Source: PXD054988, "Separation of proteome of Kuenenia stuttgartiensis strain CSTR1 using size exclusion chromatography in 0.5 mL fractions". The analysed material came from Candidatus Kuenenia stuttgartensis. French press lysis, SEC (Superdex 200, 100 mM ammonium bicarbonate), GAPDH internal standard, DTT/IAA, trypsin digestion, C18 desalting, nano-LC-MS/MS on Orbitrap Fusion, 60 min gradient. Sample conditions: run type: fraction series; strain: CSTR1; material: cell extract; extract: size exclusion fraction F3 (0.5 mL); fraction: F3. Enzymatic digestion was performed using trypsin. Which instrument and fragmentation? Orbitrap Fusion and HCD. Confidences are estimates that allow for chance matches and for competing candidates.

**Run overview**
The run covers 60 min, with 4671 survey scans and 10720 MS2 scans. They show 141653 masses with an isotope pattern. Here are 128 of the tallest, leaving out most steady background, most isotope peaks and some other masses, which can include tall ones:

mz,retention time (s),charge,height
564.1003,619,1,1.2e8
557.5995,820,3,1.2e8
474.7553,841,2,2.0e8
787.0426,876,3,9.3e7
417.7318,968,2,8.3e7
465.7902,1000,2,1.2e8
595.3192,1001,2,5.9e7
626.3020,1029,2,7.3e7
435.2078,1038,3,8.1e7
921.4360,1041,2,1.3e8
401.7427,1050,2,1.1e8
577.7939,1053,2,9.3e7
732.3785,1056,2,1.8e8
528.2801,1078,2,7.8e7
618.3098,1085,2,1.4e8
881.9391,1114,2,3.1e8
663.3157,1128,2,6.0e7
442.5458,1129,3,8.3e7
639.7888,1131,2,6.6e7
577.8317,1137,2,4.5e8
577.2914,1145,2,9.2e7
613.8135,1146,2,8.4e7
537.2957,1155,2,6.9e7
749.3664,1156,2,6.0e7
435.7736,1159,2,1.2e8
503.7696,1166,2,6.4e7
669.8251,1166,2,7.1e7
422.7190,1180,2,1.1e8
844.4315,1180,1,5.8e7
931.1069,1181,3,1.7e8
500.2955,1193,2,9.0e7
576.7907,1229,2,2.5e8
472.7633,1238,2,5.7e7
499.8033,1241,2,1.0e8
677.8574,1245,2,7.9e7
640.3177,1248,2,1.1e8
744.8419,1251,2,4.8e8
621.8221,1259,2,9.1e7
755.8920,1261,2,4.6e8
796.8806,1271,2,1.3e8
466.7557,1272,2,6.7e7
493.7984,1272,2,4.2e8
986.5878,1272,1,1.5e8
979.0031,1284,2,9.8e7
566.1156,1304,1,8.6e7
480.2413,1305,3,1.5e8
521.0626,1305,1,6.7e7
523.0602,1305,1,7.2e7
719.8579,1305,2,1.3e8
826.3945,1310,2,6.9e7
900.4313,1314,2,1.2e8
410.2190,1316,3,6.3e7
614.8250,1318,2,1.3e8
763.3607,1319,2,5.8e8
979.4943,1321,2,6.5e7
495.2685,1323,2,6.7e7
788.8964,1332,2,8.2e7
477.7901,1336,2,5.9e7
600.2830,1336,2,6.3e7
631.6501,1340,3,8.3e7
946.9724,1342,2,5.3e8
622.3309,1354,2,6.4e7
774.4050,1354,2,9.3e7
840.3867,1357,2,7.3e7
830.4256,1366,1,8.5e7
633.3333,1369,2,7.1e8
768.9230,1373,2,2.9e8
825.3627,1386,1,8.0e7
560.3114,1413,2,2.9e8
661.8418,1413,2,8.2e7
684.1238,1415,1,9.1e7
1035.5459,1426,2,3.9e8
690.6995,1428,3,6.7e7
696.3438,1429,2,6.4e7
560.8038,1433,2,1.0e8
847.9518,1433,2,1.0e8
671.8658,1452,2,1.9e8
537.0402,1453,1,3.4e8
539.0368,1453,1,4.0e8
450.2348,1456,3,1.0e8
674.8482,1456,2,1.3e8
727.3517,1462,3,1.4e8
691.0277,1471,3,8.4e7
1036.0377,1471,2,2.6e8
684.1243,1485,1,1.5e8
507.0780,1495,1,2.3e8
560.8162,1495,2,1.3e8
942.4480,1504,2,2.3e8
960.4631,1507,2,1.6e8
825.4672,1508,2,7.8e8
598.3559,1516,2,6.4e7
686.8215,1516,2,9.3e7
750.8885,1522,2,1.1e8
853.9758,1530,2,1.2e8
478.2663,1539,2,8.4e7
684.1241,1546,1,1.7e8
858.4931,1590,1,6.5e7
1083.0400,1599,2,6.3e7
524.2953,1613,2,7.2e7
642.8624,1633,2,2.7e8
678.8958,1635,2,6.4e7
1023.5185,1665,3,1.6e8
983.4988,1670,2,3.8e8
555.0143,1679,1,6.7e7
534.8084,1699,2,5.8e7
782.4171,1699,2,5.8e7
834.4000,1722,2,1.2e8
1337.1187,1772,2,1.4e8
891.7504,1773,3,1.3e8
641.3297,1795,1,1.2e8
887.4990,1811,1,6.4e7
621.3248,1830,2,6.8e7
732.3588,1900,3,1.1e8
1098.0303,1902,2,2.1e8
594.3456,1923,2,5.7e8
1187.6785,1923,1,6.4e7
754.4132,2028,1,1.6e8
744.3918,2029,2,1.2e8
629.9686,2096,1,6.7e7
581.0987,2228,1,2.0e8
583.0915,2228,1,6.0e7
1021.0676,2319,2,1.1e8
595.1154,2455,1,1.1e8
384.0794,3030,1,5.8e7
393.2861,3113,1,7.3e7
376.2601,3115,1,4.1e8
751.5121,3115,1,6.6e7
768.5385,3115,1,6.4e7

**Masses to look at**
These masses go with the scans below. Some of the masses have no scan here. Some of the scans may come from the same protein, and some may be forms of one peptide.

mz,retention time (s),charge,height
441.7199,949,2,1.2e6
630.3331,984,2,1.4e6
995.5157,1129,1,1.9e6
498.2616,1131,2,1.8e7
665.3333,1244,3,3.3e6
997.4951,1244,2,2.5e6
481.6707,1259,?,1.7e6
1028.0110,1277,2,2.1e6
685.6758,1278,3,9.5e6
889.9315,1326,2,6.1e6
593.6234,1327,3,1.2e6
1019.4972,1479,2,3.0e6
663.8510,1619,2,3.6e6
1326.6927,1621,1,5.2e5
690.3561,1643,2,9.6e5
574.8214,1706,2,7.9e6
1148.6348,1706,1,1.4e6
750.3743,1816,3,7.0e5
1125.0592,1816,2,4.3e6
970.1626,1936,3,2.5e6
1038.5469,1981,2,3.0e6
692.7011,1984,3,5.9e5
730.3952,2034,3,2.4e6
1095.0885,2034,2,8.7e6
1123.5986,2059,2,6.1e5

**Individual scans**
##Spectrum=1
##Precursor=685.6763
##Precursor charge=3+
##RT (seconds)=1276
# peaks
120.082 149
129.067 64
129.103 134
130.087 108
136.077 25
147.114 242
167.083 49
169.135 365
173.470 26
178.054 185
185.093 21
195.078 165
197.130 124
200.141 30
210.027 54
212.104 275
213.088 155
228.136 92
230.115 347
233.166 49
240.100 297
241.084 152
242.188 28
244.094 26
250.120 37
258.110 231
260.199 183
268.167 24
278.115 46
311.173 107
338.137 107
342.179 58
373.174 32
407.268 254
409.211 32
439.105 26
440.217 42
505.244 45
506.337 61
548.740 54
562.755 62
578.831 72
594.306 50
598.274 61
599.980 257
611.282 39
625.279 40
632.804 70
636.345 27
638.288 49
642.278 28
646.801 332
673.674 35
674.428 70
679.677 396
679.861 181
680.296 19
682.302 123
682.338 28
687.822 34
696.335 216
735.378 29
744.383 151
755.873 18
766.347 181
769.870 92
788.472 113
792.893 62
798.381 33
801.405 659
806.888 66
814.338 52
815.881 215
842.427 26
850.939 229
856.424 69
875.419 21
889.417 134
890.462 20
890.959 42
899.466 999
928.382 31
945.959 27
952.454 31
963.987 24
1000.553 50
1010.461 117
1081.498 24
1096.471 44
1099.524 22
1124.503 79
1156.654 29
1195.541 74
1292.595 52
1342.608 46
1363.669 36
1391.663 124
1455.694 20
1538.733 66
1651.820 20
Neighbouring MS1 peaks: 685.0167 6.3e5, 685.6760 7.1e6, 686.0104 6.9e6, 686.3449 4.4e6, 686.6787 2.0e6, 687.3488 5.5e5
Interpreted peaks:
y1	147.114
y2	260.199
y3	407.268
y4	506.337
y6	674.428
y7	788.472
y9	1000.553
y10	1156.654
y10 2+	578.831
y11 2+	636.345
y12 2+	679.861
y13 2+	744.383
y14 2+	801.405
y15 2+	850.939
y16 2+	899.466
y16 3+	599.980
y17 2+	963.987
b2	258.110
y1-H2O	129.103
y1-NH3	130.087
y2-H2O	242.188
y13-H2O 2+	735.378
y14-NH3 2+	792.893
y15-NH3 2+	842.427
y16-H2O 2+	890.462
y16-NH3 2+	890.959
b2-H2O	240.100
b2-NH3	241.084
b3-NH3	338.137
b6-NH3	680.296
b7-H2O	766.347
b11-H2O 2+	625.279
b12-H2O 2+	682.302
b15-H2O 2+	815.881
b16-H2O 2+	889.417
b17-H2O 2+	945.959
a2	230.115
prec-H2O 3+	679.677
PV-CO internal	169.135
PD-CO internal	185.093
PV internal	197.130
NP internal	212.104
PD internal	213.088
NE internal	244.094
PAV internal	268.167
PVN internal	311.173
EPVN internal	440.217
PVNESD internal	642.278
Imm-F	120.082
Call: QEPVNESDRPDNPAVFIK [99%]
Protein: Putative ResB-like c-type cytochrome synthesis protein (resB, A0A6G7GKN6, Kuenenia stuttgartiensis)

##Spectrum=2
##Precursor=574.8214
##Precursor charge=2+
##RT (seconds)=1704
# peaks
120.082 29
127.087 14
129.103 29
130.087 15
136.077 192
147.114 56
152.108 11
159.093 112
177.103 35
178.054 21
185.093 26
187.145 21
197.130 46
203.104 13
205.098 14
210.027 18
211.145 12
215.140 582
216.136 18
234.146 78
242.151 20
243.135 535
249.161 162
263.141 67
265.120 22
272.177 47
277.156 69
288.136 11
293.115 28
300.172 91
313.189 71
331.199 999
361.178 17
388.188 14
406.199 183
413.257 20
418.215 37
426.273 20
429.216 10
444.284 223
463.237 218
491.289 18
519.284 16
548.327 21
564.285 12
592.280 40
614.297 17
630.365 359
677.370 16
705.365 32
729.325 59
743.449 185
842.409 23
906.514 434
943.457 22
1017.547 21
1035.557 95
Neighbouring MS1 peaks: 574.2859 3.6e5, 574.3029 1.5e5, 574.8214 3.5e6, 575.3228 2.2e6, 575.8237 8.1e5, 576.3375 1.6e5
Interpreted peaks:
y1	147.114
y2	234.146
y3	331.199
y4	444.284
y5	630.365
y6	743.449
y7	906.514
y8	1035.557
b2	243.135
b3	406.199
b4	519.284
b5	705.365
y1-H2O	129.103
y1-NH3	130.087
y2-H2O	216.136
y3-H2O	313.189
y4-H2O	426.273
y8-H2O	1017.547
b3-H2O	388.188
a2	215.140
a4	491.289
a5	677.370
PS internal	185.093
LP internal	211.145
YI-CO internal	249.161
EY-CO internal	265.120
IW-CO internal	272.177
YI internal	277.156
EY internal	293.115
IW internal	300.172
IWL internal	413.257
YIW internal	463.237
EYIW internal	592.280
Imm-Y	136.077
Imm-W	159.093
Call: LEYIWLPSK [99%]
Protein: Putative ResB-like c-type cytochrome synthesis protein (resB, A0A6G7GKN6, Kuenenia stuttgartiensis)

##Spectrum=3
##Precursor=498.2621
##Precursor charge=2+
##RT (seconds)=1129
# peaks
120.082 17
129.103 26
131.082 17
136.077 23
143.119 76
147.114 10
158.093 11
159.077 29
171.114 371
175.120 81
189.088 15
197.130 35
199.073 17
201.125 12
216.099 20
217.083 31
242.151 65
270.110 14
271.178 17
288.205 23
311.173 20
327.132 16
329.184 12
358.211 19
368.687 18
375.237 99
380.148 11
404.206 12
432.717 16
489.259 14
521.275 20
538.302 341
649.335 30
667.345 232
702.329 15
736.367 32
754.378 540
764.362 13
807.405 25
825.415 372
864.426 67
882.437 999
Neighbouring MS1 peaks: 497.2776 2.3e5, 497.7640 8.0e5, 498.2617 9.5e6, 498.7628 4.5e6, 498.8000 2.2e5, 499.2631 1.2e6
Interpreted peaks:
y1	175.120
y2	288.205
y3	375.237
y4	538.302
y5	667.345
y6	754.378
y7	825.415
y8	882.437
b2	171.114
b3	242.151
b4	329.184
y1-NH3	158.093
y2-NH3	271.178
y3-NH3	358.211
y4-NH3	521.275
y5-H2O	649.335
y6-H2O	736.367
y6-H2O 2+	368.687
y7-H2O	807.405
y7-H2O 2+	404.206
y8-H2O	864.426
y8-H2O 2+	432.717
b4-H2O	311.173
a2	143.119
prec-H2O 2+	489.259
AS-CO internal	131.082
AS internal	159.077
SE-CO internal	189.088
SE-H2O internal	199.073
SL internal	201.125
GAS internal	216.099
SE internal	217.083
SEY internal	380.148
Imm-Y	136.077
Call: LGASEYSLR [99%]
Protein: Putative ResB-like c-type cytochrome synthesis protein (resB, A0A6G7GKN6, Kuenenia stuttgartiensis)

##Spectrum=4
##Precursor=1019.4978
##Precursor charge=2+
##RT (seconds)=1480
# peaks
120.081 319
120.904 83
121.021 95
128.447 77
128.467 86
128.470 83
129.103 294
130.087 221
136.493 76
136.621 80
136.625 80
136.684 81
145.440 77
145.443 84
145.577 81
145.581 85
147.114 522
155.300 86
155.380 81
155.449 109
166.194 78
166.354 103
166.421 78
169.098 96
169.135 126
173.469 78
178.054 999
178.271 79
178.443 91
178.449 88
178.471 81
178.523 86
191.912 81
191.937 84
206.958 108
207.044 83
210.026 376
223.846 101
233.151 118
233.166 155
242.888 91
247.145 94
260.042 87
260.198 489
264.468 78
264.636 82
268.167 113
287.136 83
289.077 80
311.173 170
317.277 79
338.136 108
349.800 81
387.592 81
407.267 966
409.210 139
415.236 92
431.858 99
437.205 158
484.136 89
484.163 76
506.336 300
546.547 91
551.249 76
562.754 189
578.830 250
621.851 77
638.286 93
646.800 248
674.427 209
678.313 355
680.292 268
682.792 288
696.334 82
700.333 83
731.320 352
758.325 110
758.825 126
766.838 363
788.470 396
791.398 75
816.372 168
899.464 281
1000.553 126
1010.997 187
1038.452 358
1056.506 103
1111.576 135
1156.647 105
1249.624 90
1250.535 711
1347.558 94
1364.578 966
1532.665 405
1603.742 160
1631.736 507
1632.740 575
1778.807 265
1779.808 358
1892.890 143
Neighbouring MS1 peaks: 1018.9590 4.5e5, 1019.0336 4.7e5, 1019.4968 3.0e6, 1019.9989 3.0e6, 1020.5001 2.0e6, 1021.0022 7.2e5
Compared with scan 1, this peptide measures about 17.03 Da lighter. The peaks in common include scan 1's y3, y4, y6, y7, y9, y10, y10 2+ and y16 2+.
Interpreted peaks:
y1	147.114
y2	260.198
y3	407.267
y4	506.336
y6	674.427
y7	788.470
y9	1000.553
y10	1156.647
y10 2+	578.830
y16 2+	899.464
b3	338.136
b4	437.205
b5	551.249
b6	680.292
b9	1038.452
b11	1250.535
b12	1364.578
b12 2+	682.792
b13 2+	731.320
b14	1532.665
b14 2+	766.838
b15	1631.736
b15 2+	816.372
b16	1778.807
y1-H2O	129.103
y1-NH3	130.087
b12-NH3	1347.558
b14-NH3 2+	758.325
a4	409.210
a15	1603.742
prec-NH3 2+	1010.997
PA internal	169.098
VF internal	247.145
PAV internal	268.167
PVN internal	311.173
PAVF internal	415.236
Imm-F	120.081
b14-NH3 2+ isotope	758.825
b15 isotope	1632.740
b16 isotope	1779.808
Call: [Gln->pyro-Glu]-QEPVNESDRPDNPAVFIK [99%]
Protein: Putative ResB-like c-type cytochrome synthesis protein (resB, A0A6G7GKN6, Kuenenia stuttgartiensis)

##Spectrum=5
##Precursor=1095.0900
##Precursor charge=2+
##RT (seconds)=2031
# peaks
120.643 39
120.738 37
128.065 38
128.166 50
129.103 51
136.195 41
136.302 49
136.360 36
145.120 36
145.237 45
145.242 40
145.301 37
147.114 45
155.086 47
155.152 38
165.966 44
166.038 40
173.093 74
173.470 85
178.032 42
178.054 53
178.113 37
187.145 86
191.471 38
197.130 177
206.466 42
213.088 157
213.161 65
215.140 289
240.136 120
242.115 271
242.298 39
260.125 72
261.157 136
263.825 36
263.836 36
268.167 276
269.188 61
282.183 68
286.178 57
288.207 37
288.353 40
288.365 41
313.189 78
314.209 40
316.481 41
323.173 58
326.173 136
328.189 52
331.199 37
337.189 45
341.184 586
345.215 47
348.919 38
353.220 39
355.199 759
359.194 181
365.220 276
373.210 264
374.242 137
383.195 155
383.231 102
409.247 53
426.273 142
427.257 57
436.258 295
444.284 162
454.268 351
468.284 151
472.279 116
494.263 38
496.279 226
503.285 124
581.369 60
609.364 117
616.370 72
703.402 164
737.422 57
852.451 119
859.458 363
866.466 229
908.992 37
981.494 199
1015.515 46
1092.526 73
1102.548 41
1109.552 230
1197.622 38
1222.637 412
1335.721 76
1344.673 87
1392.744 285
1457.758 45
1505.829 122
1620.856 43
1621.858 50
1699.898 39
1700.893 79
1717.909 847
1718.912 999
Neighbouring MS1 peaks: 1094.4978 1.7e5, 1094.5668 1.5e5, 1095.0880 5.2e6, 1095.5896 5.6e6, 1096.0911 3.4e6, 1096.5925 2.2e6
Interpreted peaks:
y1	147.114
y2	261.157
y3	374.242
y4	503.285
y5	616.370
y6	703.402
y7	866.466
y8	981.494
y9	1109.552
y10	1222.637
y11	1335.721
y12	1392.744
y13	1505.829
y14	1620.856
y15	1717.909
y15 2+	859.458
y16 2+	908.992
b2	215.140
b3	286.178
b4	373.210
b5	472.279
y1-H2O	129.103
y9-NH3	1092.526
y15-H2O	1699.898
y15-NH3	1700.893
b2-H2O	197.130
b3-H2O	268.167
b4-H2O	355.199
b5-H2O	454.268
a2	187.145
a4	345.215
a5	444.284
TA internal	173.093
PD internal	213.088
TAS-H2O internal	242.115
TAS internal	260.125
PDL internal	326.173
TASV internal	359.194
PDLG internal	383.195
PDLGI internal	496.279
PDLGIL internal	609.364
y14 isotope	1621.858
y15 isotope	1718.912
Call: ITASVPDLGILQDYSLELNK [99%]
Protein: Putative ResB-like c-type cytochrome synthesis protein (resB, A0A6G7GKN6, Kuenenia stuttgartiensis)

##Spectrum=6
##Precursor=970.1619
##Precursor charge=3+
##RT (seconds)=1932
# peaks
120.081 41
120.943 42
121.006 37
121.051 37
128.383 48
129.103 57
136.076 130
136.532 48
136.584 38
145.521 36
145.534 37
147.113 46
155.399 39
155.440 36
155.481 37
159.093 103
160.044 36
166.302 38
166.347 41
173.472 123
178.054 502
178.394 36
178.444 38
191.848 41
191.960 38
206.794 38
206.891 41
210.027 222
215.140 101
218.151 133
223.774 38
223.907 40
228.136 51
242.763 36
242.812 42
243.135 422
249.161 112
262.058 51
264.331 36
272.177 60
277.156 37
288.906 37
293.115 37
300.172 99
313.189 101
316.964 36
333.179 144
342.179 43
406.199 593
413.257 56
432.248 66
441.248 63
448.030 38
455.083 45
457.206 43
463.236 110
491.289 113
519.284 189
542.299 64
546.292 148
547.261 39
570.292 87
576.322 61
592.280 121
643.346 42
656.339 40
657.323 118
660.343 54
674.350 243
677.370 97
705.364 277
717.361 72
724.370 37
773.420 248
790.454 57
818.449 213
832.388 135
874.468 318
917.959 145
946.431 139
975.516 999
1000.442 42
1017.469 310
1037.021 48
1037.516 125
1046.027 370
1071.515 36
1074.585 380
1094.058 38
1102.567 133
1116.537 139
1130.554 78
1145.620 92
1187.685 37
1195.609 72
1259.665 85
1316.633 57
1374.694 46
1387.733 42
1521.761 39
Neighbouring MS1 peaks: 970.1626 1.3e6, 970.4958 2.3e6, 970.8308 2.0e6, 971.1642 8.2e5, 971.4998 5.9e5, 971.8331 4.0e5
Relative to scan 2, this peptide measures about 1759.84 Da heavier. The peaks in common include that scan's b2, b3, b4, b5 and y1.
Interpreted peaks:
y1	147.113
y2	218.151
y3	333.179
y4	432.248
y5	546.292
y6	674.350
y7	773.420
y8	874.468
y9	975.516
y10	1074.585
y11	1145.620
y12	1259.665
y13	1374.694
y14	1521.761
y19 2+	1046.027
y20 2+	1102.567
y21 2+	1195.609
b2	243.135
b3	406.199
b4	519.284
b5	705.364
b6	818.449
b11	1387.733
b15 2+	917.959
y1-H2O	129.103
y6-H2O	656.339
y6-NH3	657.323
y19-H2O 2+	1037.021
y19-NH3 2+	1037.516
y20-NH3 2+	1094.058
a2	215.140
a4	491.289
a5	677.370
a6	790.454
VQ internal	228.136
YI-CO internal	249.161
IW-CO internal	272.177
YI internal	277.156
EY internal	293.115
IW internal	300.172
PSK internal	313.189
VQN internal	342.179
IWL internal	413.257
PSKQ internal	441.248
QNVD internal	457.206
YIW internal	463.236
PSKQE internal	570.292
YIWL internal	576.322
EYIW internal	592.280
PSKQEF internal	717.361
Imm-F	120.081
Imm-Y	136.076
Imm-W	159.093
Call: LEYIWLPSKQEFDNAVTTVQNVDAK [99%]
Protein: Putative ResB-like c-type cytochrome synthesis protein (resB, A0A6G7GKN6, Kuenenia stuttgartiensis)

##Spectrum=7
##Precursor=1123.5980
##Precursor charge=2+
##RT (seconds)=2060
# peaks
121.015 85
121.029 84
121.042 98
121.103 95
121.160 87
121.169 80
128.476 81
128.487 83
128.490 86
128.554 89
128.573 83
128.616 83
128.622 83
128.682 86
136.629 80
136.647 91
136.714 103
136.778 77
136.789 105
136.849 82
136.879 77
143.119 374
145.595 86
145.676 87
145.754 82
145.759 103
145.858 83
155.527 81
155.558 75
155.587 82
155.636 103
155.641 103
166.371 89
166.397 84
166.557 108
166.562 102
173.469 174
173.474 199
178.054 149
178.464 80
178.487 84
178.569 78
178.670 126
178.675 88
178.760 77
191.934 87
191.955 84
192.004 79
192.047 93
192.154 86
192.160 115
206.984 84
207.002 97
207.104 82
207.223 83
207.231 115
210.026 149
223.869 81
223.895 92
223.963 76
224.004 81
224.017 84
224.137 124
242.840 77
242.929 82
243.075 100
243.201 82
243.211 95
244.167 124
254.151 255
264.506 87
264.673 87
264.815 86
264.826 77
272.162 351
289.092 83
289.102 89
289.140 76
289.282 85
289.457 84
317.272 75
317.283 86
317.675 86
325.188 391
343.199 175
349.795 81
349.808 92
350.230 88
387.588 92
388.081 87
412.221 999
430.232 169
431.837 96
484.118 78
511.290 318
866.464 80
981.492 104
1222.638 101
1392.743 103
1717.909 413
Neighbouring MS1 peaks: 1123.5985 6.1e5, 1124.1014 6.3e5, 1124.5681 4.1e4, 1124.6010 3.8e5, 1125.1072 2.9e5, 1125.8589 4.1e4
Interpreted peaks:
y7	866.464
y8	981.492
y10	1222.638
y12	1392.743
y15	1717.909
b2	272.162
b3	343.199
b4	430.232
b2-H2O	254.151
b3-H2O	325.188
b4-H2O	412.221
b5-H2O	511.290
a1	143.119
a2	244.167
Call: [Carbamidomethyl]-ITASVPDLGILQDYSLELNK [40%]
Protein: Putative ResB-like c-type cytochrome synthesis protein (resB, A0A6G7GKN6, Kuenenia stuttgartiensis), if the peptide is right

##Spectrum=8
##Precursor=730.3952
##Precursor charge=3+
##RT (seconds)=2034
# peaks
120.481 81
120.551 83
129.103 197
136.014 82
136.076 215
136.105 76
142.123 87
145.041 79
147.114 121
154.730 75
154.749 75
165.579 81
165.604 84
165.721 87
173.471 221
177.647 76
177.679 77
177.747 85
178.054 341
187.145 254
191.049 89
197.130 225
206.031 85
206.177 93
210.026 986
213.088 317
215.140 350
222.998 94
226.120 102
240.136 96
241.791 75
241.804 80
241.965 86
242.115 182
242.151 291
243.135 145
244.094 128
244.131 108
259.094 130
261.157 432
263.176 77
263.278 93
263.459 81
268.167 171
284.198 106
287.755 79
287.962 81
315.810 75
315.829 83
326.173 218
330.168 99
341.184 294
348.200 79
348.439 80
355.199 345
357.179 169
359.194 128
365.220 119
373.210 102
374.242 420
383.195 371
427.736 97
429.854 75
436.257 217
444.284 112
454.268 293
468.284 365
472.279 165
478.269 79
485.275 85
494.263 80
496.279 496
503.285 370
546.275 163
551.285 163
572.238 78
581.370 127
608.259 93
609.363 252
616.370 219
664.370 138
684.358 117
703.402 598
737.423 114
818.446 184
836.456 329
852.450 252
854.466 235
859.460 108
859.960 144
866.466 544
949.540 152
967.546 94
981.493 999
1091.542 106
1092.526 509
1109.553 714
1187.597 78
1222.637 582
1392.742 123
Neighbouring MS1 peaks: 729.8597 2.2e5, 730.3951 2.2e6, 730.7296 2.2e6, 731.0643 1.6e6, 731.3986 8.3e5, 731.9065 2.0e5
Same neutral mass as scan 5, at another charge and at about the same time. The peaks in common include that scan's y5, y6, y7, y8, y9, y10, y12 and y15 2+.
Interpreted peaks:
y1	147.114
y2	261.157
y3	374.242
y4	503.285
y5	616.370
y6	703.402
y7	866.466
y8	981.493
y9	1109.553
y10	1222.637
y12	1392.742
y15 2+	859.460
b2	215.140
b4	373.210
b5	472.279
b7	684.358
b9	854.466
b10	967.546
y1-H2O	129.103
y2-NH3	244.131
y4-H2O	485.275
y9-H2O	1091.542
y9-NH3	1092.526
y9-H2O 2+	546.275
b2-H2O	197.130
b3-H2O	268.167
b4-H2O	355.199
b5-H2O	454.268
b9-H2O	836.456
b10-H2O	949.540
a2	187.145
a5	444.284
PD internal	213.088
LQ internal	242.151
LE internal	243.135
QD internal	244.094
LGI internal	284.198
PDL internal	326.173
SLE internal	330.168
LQD internal	357.179
TASV internal	359.194
PDLG internal	383.195
PDLGI internal	496.279
PDLGIL internal	609.363
Imm-Y	136.076
y15 2+ isotope	859.960
Call: ITASVPDLGILQDYSLELNK [99%]
Protein: Putative ResB-like c-type cytochrome synthesis protein (resB, A0A6G7GKN6, Kuenenia stuttgartiensis)

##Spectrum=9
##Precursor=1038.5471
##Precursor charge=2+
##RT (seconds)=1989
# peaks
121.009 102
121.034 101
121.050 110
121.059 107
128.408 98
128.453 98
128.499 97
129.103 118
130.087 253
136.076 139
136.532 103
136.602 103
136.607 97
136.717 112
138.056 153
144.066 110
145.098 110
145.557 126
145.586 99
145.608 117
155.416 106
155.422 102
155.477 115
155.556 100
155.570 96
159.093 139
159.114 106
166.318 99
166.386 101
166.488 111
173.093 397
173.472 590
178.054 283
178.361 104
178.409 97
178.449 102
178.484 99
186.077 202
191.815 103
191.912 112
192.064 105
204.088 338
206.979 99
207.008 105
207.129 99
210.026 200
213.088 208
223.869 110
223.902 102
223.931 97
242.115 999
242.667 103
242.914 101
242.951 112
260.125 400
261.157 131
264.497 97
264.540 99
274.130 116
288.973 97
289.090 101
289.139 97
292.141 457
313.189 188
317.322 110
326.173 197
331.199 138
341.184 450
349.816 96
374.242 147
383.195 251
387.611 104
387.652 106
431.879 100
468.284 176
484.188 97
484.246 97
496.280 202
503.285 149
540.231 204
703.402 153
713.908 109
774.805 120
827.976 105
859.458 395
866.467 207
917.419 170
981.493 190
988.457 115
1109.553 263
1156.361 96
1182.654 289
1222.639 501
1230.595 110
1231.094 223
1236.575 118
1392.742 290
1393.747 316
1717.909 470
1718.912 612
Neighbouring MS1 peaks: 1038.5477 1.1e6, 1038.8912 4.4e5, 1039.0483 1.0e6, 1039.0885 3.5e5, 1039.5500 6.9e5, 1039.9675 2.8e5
Relative to scan 8, the neutral mass is about 113.08 Da lighter. Recurring here: scan 8's y4, y6, y7, y8, y9, y10, y12 and y15 2+. Moved by the same mass: that scan's b4 to 260.125 (b3 here).
Interpreted peaks:
y2	261.157
y3	374.242
y4	503.285
y6	703.402
y7	866.467
y8	981.493
y9	1109.553
y10	1222.639
y12	1392.742
y15	1717.909
y15 2+	859.458
b2	173.093
b3	260.125
y1-H2O	129.103
y1-NH3	130.087
b3-H2O	242.115
b4-H2O	341.184
a2	145.098
PDL internal	326.173
PDLG internal	383.195
PDLGI internal	496.280
Imm-Y	136.076
y12 isotope	1393.747
y15 isotope	1718.912
Call: TASVPDLGILQDYSLELNK [99%]
Protein: Putative ResB-like c-type cytochrome synthesis protein (resB, A0A6G7GKN6, Kuenenia stuttgartiensis)

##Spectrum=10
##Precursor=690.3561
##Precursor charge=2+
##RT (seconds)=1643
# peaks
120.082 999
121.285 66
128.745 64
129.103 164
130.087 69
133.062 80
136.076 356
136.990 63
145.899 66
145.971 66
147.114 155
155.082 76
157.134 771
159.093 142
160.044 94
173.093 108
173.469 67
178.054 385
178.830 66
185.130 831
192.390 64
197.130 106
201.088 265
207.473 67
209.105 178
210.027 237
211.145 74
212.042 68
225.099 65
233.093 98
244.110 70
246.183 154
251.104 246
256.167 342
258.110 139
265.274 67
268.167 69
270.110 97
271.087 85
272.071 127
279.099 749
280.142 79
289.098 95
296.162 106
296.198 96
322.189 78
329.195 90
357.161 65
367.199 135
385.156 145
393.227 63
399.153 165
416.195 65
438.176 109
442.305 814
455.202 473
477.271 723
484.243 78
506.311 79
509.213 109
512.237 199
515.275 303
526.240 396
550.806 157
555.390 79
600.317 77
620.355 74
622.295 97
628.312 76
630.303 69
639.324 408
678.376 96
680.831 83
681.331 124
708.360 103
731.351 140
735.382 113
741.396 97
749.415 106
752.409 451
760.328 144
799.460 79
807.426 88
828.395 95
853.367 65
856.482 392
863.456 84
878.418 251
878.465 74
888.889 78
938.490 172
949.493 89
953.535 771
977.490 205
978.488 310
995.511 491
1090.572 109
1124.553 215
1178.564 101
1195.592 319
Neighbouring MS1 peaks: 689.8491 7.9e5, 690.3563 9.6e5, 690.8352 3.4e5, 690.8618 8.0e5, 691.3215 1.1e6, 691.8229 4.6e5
Interpreted peaks:
y1	133.062
y4	455.202
y5	526.240
y6	639.324
y7	752.409
y8	938.490
y9	995.511
y10	1124.553
y11	1195.592
b2	185.130
b3	256.167
b6	628.312
b7	741.396
y4-NH3	438.176
y5-NH3	509.213
y6-NH3	622.295
y7-NH3	735.382
y9-NH3	978.488
y11-NH3	1178.564
b4-H2O	367.199
a2	157.134
a6	600.317
AEG internal	258.110
AHA internal	280.142
LAH internal	322.189
LAHA internal	393.227
Imm-W	159.093
Call: ALAEGWLLAHANN [99%]
Protein: Putative ResB-like c-type cytochrome synthesis protein (resB, A0A6G7GKN6, Kuenenia stuttgartiensis)

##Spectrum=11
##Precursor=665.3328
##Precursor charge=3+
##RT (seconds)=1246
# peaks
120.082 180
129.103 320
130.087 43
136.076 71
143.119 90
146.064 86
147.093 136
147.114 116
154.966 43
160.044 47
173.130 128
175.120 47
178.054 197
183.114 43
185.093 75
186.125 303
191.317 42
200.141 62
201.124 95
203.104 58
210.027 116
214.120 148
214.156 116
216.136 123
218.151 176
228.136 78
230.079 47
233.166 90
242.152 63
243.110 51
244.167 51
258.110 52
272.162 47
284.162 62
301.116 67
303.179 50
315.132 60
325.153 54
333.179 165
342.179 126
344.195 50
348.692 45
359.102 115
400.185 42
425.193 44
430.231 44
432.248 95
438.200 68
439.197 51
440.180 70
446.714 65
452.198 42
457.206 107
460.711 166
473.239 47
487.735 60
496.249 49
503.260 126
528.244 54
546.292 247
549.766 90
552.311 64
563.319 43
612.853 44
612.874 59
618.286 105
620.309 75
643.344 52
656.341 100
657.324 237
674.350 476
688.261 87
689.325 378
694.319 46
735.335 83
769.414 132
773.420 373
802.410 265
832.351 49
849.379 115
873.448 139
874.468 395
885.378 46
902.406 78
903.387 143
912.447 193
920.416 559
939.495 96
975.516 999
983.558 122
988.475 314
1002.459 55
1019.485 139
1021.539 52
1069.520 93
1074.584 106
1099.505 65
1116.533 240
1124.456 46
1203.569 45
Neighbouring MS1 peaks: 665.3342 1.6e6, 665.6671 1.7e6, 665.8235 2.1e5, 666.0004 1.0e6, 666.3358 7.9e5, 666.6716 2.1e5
Compared with scan 6, this peptide measures about 914.49 Da lighter. Shared peaks include that scan's y3, y4, y5, y6, y7, y8, y9 and y10. Shifted by that mass, divided by the ion's charge: that scan's b11 to 473.239 (b4 here), b15 2+ to 460.711 (b8 2+ here).
Interpreted peaks:
y1	147.114
y2	218.151
y3	333.179
y4	432.248
y5	546.292
y6	674.350
y7	773.420
y8	874.468
y9	975.516
y10	1074.584
b2	216.136
b3	344.195
b4	473.239
b5	620.309
b6	735.335
b7	849.379
b7 2+	425.193
b8	920.416
b8 2+	460.711
b9	1019.485
y1-H2O	129.103
y1-NH3	130.087
y2-H2O	200.141
y2-NH3	201.124
y6-H2O	656.341
y6-NH3	657.324
b7-NH3	832.351
b8-H2O	902.406
b8-NH3	903.387
b8-NH3 2+	452.198
b9-NH3	1002.459
b11-H2O	1203.569
TT-H2O internal	185.093
NV-CO internal	186.125
TT internal	203.104
NV internal	214.120
VQ internal	228.136
DN internal	230.079
QN internal	243.110
QE internal	258.110
AVT internal	272.162
DNA internal	301.116
VQN internal	342.179
DNAV internal	400.185
TTVQ internal	430.231
QNVD internal	457.206
Imm-F	120.082
Call: SKQEFDNAVTTVQNVDAK [99%]
Protein: Putative ResB-like c-type cytochrome synthesis protein (resB, A0A6G7GKN6, Kuenenia stuttgartiensis)

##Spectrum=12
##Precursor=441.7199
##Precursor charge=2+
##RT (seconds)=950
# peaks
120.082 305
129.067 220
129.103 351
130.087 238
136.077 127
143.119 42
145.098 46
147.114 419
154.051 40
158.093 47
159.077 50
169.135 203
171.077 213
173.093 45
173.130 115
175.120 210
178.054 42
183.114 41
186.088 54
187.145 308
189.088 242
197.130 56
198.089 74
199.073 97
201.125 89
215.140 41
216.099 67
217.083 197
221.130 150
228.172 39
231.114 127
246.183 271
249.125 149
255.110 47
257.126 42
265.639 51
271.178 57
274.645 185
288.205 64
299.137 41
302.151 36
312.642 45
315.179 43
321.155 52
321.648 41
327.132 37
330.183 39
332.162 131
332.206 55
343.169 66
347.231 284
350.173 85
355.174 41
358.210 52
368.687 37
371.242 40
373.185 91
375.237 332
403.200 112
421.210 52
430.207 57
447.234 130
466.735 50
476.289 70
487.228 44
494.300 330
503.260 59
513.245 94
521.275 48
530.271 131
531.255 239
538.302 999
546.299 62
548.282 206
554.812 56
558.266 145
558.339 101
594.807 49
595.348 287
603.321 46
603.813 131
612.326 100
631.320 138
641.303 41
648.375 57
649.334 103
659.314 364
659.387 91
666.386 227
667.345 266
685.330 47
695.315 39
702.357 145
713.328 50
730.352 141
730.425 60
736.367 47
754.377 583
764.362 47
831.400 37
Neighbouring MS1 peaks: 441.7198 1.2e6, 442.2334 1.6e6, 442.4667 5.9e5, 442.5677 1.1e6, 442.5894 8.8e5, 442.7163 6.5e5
Compared with scan 3, this peptide measures about 113.08 Da lighter. Shared peaks include that scan's y1, y2, y3, y4, y5 and y6. Shifted by that mass: scan 3's b3 to 129.067 (b2 here), b4 to 216.099 (b3 here).
Interpreted peaks:
y1	175.120
y2	288.205
y3	375.237
y4	538.302
y5	667.345
y6	754.377
b2	129.067
b3	216.099
y1-NH3	158.093
y2-NH3	271.178
y3-NH3	358.210
y4-NH3	521.275
y5-H2O	649.334
y6-H2O	736.367
y6-H2O 2+	368.687
b3-H2O	198.089
b4-H2O	327.132
Imm-Y	136.077
Call: GASEYSLR [99%]
Protein: Putative ResB-like c-type cytochrome synthesis protein (resB, A0A6G7GKN6, Kuenenia stuttgartiensis)

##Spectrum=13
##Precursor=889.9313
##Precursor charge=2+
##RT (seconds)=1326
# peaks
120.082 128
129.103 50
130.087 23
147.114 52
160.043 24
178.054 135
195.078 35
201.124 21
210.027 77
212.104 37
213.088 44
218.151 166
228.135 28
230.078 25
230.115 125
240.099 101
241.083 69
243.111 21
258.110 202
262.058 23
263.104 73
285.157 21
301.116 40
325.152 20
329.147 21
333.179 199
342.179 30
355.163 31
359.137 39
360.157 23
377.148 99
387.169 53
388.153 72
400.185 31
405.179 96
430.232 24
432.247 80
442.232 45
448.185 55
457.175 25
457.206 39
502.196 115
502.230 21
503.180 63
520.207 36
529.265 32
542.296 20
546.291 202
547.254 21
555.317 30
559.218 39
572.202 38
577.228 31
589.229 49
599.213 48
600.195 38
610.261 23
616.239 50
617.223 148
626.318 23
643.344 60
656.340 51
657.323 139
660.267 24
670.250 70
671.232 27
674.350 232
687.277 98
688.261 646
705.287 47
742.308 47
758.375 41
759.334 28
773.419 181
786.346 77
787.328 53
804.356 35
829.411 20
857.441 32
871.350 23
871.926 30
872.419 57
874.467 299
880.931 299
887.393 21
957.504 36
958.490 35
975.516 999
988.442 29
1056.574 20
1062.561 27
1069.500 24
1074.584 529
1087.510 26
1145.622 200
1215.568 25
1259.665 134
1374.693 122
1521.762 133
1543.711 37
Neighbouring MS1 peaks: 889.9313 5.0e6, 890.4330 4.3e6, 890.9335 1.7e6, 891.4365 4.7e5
Relative to scan 11, the neutral mass is about 215.13 Da lighter. Shared peaks include that scan's y3, y4, y5, y6, y7, y8, y9 and y10. Shifted by that mass: scan 11's b4 to 258.110 (b2 here), b5 to 405.179 (b3 here), b6 to 520.207 (b4 here), b8 to 705.287 (b6 here), b9 to 804.356 (b7 here).
Interpreted peaks:
y1	147.114
y2	218.151
y3	333.179
y4	432.247
y5	546.291
y6	674.350
y7	773.419
y8	874.467
y9	975.516
y10	1074.584
y11	1145.622
y12	1259.665
y13	1374.693
y14	1521.762
b2	258.110
b3	405.179
b4	520.207
b6	705.287
b7	804.356
y1-H2O	129.103
y1-NH3	130.087
y2-NH3	201.124
y5-NH3	529.265
y6-H2O	656.340
y6-NH3	657.323
y8-NH3	857.441
y9-H2O	957.504
y9-NH3	958.490
y10-H2O	1056.574
b2-H2O	240.099
b2-NH3	241.083
b3-H2O	387.169
b3-NH3	388.153
b4-H2O	502.196
b4-NH3	503.180
b5-H2O	616.239
b5-NH3	617.223
b6-H2O	687.277
b6-NH3	688.261
b7-H2O	786.346
b7-NH3	787.328
b8-H2O	887.393
b9-H2O	988.442
b10-H2O	1087.510
b11-H2O	1215.568
b14-H2O	1543.711
a2	230.115
prec-H2O 2+	880.931
VQ internal	228.135
DN internal	230.078
QN internal	243.111
FD internal	263.104
NAV internal	285.157
DNA internal	301.116
NVD internal	329.147
VQN internal	342.179
FDN internal	377.148
DNAV internal	400.185
TTVQ internal	430.232
FDNA internal	448.185
QNVD internal	457.206
Imm-F	120.082
Call: QEFDNAVTTVQNVDAK [99%]
Protein: Putative ResB-like c-type cytochrome synthesis protein (resB, A0A6G7GKN6, Kuenenia stuttgartiensis)

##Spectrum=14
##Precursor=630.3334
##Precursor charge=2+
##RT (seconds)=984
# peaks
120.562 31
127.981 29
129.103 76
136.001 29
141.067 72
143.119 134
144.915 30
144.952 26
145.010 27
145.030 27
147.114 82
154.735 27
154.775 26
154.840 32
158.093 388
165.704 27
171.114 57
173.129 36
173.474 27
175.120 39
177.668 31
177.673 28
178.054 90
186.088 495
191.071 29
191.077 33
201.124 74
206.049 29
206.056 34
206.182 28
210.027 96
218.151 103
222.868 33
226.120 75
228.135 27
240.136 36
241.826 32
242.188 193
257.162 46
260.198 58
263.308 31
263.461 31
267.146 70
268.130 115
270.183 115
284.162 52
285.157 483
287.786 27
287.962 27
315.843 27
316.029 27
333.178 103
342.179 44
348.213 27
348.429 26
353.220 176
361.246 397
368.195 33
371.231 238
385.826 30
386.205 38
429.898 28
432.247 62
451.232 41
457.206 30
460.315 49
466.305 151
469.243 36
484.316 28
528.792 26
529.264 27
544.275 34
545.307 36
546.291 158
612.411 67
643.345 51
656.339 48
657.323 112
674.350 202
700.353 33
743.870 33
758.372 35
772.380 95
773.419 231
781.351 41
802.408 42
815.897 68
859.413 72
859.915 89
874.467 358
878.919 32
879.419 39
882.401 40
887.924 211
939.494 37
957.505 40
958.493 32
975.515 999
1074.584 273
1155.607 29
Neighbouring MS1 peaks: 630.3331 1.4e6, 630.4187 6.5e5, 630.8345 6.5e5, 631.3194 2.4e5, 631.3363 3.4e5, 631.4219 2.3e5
Compared with scan 13, this peptide measures about 519.20 Da lighter. Recurring here: scan 13's y3, y4, y5, y6, y7, y8, y9 and y10. Moved by the same mass: that scan's b6 to 186.088 (b2 here), b7 to 285.157 (b3 here).
Interpreted peaks:
y1	147.114
y2	218.151
y3	333.178
y4	432.247
y5	546.291
y6	674.350
y7	773.419
y8	874.467
y9	975.515
y10	1074.584
b2	186.088
b3	285.157
b4	386.205
y1-H2O	129.103
y2-NH3	201.124
y5-NH3	529.264
y6-H2O	656.339
y6-NH3	657.323
y9-H2O	957.505
y9-NH3	958.493
y10-H2O 2+	528.792
b3-H2O	267.146
b3-NH3	268.130
b4-H2O	368.195
b5-H2O	469.243
a2	158.093
a3	257.162
AV-CO internal	143.119
AV internal	171.114
VQ internal	228.135
VQN internal	342.179
QNVD internal	457.206
Call: NAVTTVQNVDAK [99%]
Protein: Putative ResB-like c-type cytochrome synthesis protein (resB, A0A6G7GKN6, Kuenenia stuttgartiensis)

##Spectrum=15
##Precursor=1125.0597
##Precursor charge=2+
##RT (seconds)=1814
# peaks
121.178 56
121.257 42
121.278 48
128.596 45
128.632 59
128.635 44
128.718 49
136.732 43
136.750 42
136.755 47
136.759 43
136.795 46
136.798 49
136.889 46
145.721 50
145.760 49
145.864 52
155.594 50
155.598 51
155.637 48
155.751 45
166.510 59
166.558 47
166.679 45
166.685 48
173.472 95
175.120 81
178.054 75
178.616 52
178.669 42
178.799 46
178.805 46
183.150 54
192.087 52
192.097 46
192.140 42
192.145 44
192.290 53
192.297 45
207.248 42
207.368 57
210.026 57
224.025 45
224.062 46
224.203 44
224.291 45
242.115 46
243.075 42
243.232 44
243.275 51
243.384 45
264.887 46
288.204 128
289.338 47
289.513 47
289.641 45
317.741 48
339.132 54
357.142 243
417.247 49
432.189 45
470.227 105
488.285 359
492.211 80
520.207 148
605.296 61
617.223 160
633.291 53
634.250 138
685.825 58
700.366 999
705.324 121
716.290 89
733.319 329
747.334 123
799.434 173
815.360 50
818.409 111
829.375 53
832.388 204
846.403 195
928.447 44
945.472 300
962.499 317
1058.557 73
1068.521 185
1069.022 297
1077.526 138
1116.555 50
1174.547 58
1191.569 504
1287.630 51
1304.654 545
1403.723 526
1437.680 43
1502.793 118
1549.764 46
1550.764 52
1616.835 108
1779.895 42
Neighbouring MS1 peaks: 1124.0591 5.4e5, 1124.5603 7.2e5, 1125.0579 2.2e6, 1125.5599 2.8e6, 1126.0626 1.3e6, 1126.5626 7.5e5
Interpreted peaks:
y1	175.120
y2	288.204
y3	417.247
y4	488.285
y6	700.366
y7	799.434
y8	962.499
y9	1077.526
y10	1191.569
y11	1304.654
y12	1403.723
y13	1502.793
y14	1616.835
y15	1779.895
y19 2+	1068.521
b5	470.227
b6	633.291
b7	747.334
b8	846.403
b9	945.472
b10	1058.557
b12	1287.630
b14	1549.764
y10-NH3	1174.547
b8-NH3	829.375
b9-NH3	928.447
a2	183.150
a6	605.296
a8	818.409
prec-NH3 2+	1116.555
PGS internal	242.115
PGSD internal	357.142
DYNV internal	492.211
PGSDY internal	520.207
PGSDYN internal	634.250
y19 2+ isotope	1069.022
b14 isotope	1550.764
Call: IPGSDYNVVINDYVPDAELR [99%]
Protein: Putative ResB-like c-type cytochrome synthesis protein (resB, A0A6G7GKN6, Kuenenia stuttgartiensis)

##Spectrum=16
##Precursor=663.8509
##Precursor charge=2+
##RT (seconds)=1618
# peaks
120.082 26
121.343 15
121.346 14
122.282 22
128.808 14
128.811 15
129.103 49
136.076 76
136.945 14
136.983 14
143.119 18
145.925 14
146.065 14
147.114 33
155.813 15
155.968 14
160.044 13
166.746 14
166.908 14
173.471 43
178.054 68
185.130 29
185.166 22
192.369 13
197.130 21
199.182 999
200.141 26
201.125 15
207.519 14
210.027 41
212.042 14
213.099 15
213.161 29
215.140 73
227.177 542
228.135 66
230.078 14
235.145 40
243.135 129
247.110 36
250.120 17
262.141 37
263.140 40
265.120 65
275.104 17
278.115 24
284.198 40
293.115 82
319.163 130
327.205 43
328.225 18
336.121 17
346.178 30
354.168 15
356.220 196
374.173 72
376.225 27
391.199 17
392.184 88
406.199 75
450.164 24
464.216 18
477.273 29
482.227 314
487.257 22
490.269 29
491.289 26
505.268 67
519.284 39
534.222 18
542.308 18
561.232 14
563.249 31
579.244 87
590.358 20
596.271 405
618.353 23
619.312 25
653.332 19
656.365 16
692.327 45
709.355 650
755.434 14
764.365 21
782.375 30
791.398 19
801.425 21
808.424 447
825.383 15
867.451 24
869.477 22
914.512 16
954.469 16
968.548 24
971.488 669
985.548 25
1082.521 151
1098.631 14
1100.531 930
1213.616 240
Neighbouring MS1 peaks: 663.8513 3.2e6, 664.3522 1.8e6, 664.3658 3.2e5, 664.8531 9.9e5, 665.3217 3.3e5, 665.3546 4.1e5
Interpreted peaks:
y1	147.114
y2	262.141
y3	319.163
y4	482.227
y5	596.271
y6	709.355
y7	808.424
y8	971.488
y9	1100.531
y10	1213.616
b2	227.177
b3	356.220
b4	519.284
b5	618.353
y1-H2O	129.103
y4-H2O	464.216
y5-NH3	579.244
y6-NH3	692.327
y6-H2O 2+	346.178
y7-NH3	791.398
y8-NH3	954.469
y9-H2O	1082.521
a2	199.182
a3	328.225
a4	491.289
a5	590.358
VL-CO internal	185.166
LN-CO internal	200.141
VL internal	213.161
LE-CO internal	215.140
LN internal	228.135
YV-CO internal	235.145
LE internal	243.135
NY-CO internal	250.120
YV internal	263.140
EY-CO internal	265.120
EY-H2O internal	275.104
NY internal	278.115
EY internal	293.115
VLN internal	327.205
YGD internal	336.121
EYV-H2O internal	374.173
YVL internal	376.225
LNY internal	391.199
EYV internal	392.184
LEY internal	406.199
NYGD internal	450.164
YVLN internal	490.269
LEYV internal	505.268
Imm-Y	136.076
Call: ILEYVLNYGDK [99%]
Protein: Putative ResB-like c-type cytochrome synthesis protein (resB, A0A6G7GKN6, Kuenenia stuttgartiensis)

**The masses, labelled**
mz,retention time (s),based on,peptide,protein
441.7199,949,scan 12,GASEYSLR,resB
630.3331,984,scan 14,NAVTTVQNVDAK,resB
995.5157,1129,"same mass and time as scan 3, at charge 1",LGASEYSLR,resB
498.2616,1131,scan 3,LGASEYSLR,resB
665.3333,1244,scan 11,SKQEFDNAVTTVQNVDAK,resB
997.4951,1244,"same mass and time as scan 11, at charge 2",SKQEFDNAVTTVQNVDAK,resB
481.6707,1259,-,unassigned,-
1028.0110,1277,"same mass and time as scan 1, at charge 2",QEPVNESDRPDNPAVFIK,resB
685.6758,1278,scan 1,QEPVNESDRPDNPAVFIK,resB
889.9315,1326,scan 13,QEFDNAVTTVQNVDAK,resB
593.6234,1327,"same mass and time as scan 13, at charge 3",QEFDNAVTTVQNVDAK,resB
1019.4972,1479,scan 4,[Gln->pyro-Glu]-QEPVNESDRPDNPAVFIK,resB
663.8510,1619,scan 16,ILEYVLNYGDK,resB
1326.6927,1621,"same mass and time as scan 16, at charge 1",ILEYVLNYGDK,resB
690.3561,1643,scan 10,ALAEGWLLAHANN,resB
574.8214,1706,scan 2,LEYIWLPSK,resB
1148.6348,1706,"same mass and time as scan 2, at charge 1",LEYIWLPSK,resB
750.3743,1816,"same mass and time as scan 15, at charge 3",IPGSDYNVVINDYVPDAELR,resB
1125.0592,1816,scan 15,IPGSDYNVVINDYVPDAELR,resB
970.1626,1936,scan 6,LEYIWLPSKQEFDNAVTTVQNVDAK,resB
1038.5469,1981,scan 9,TASVPDLGILQDYSLELNK,resB
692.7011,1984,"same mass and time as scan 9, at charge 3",TASVPDLGILQDYSLELNK,resB
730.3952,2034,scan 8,ITASVPDLGILQDYSLELNK,resB
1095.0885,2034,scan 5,ITASVPDLGILQDYSLELNK,resB
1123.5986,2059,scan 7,[Carbamidomethyl]-ITASVPDLGILQDYSLELNK (only a guess),"resB, if the peptide is right"

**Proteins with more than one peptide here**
- Scans 1, 2, 3, 4, 5, 6, 8, 9, 10, 11, 12, 13, 14, 15 and 16: 13 peptides of Putative ResB-like c-type cytochrome synthesis protein (resB, A0A6G7GKN6, Kuenenia stuttgartiensis). These scans cover residues 226-263, 270-282, 293-337 and 341-360 of its 629 residues. Scan 7 may belong here too.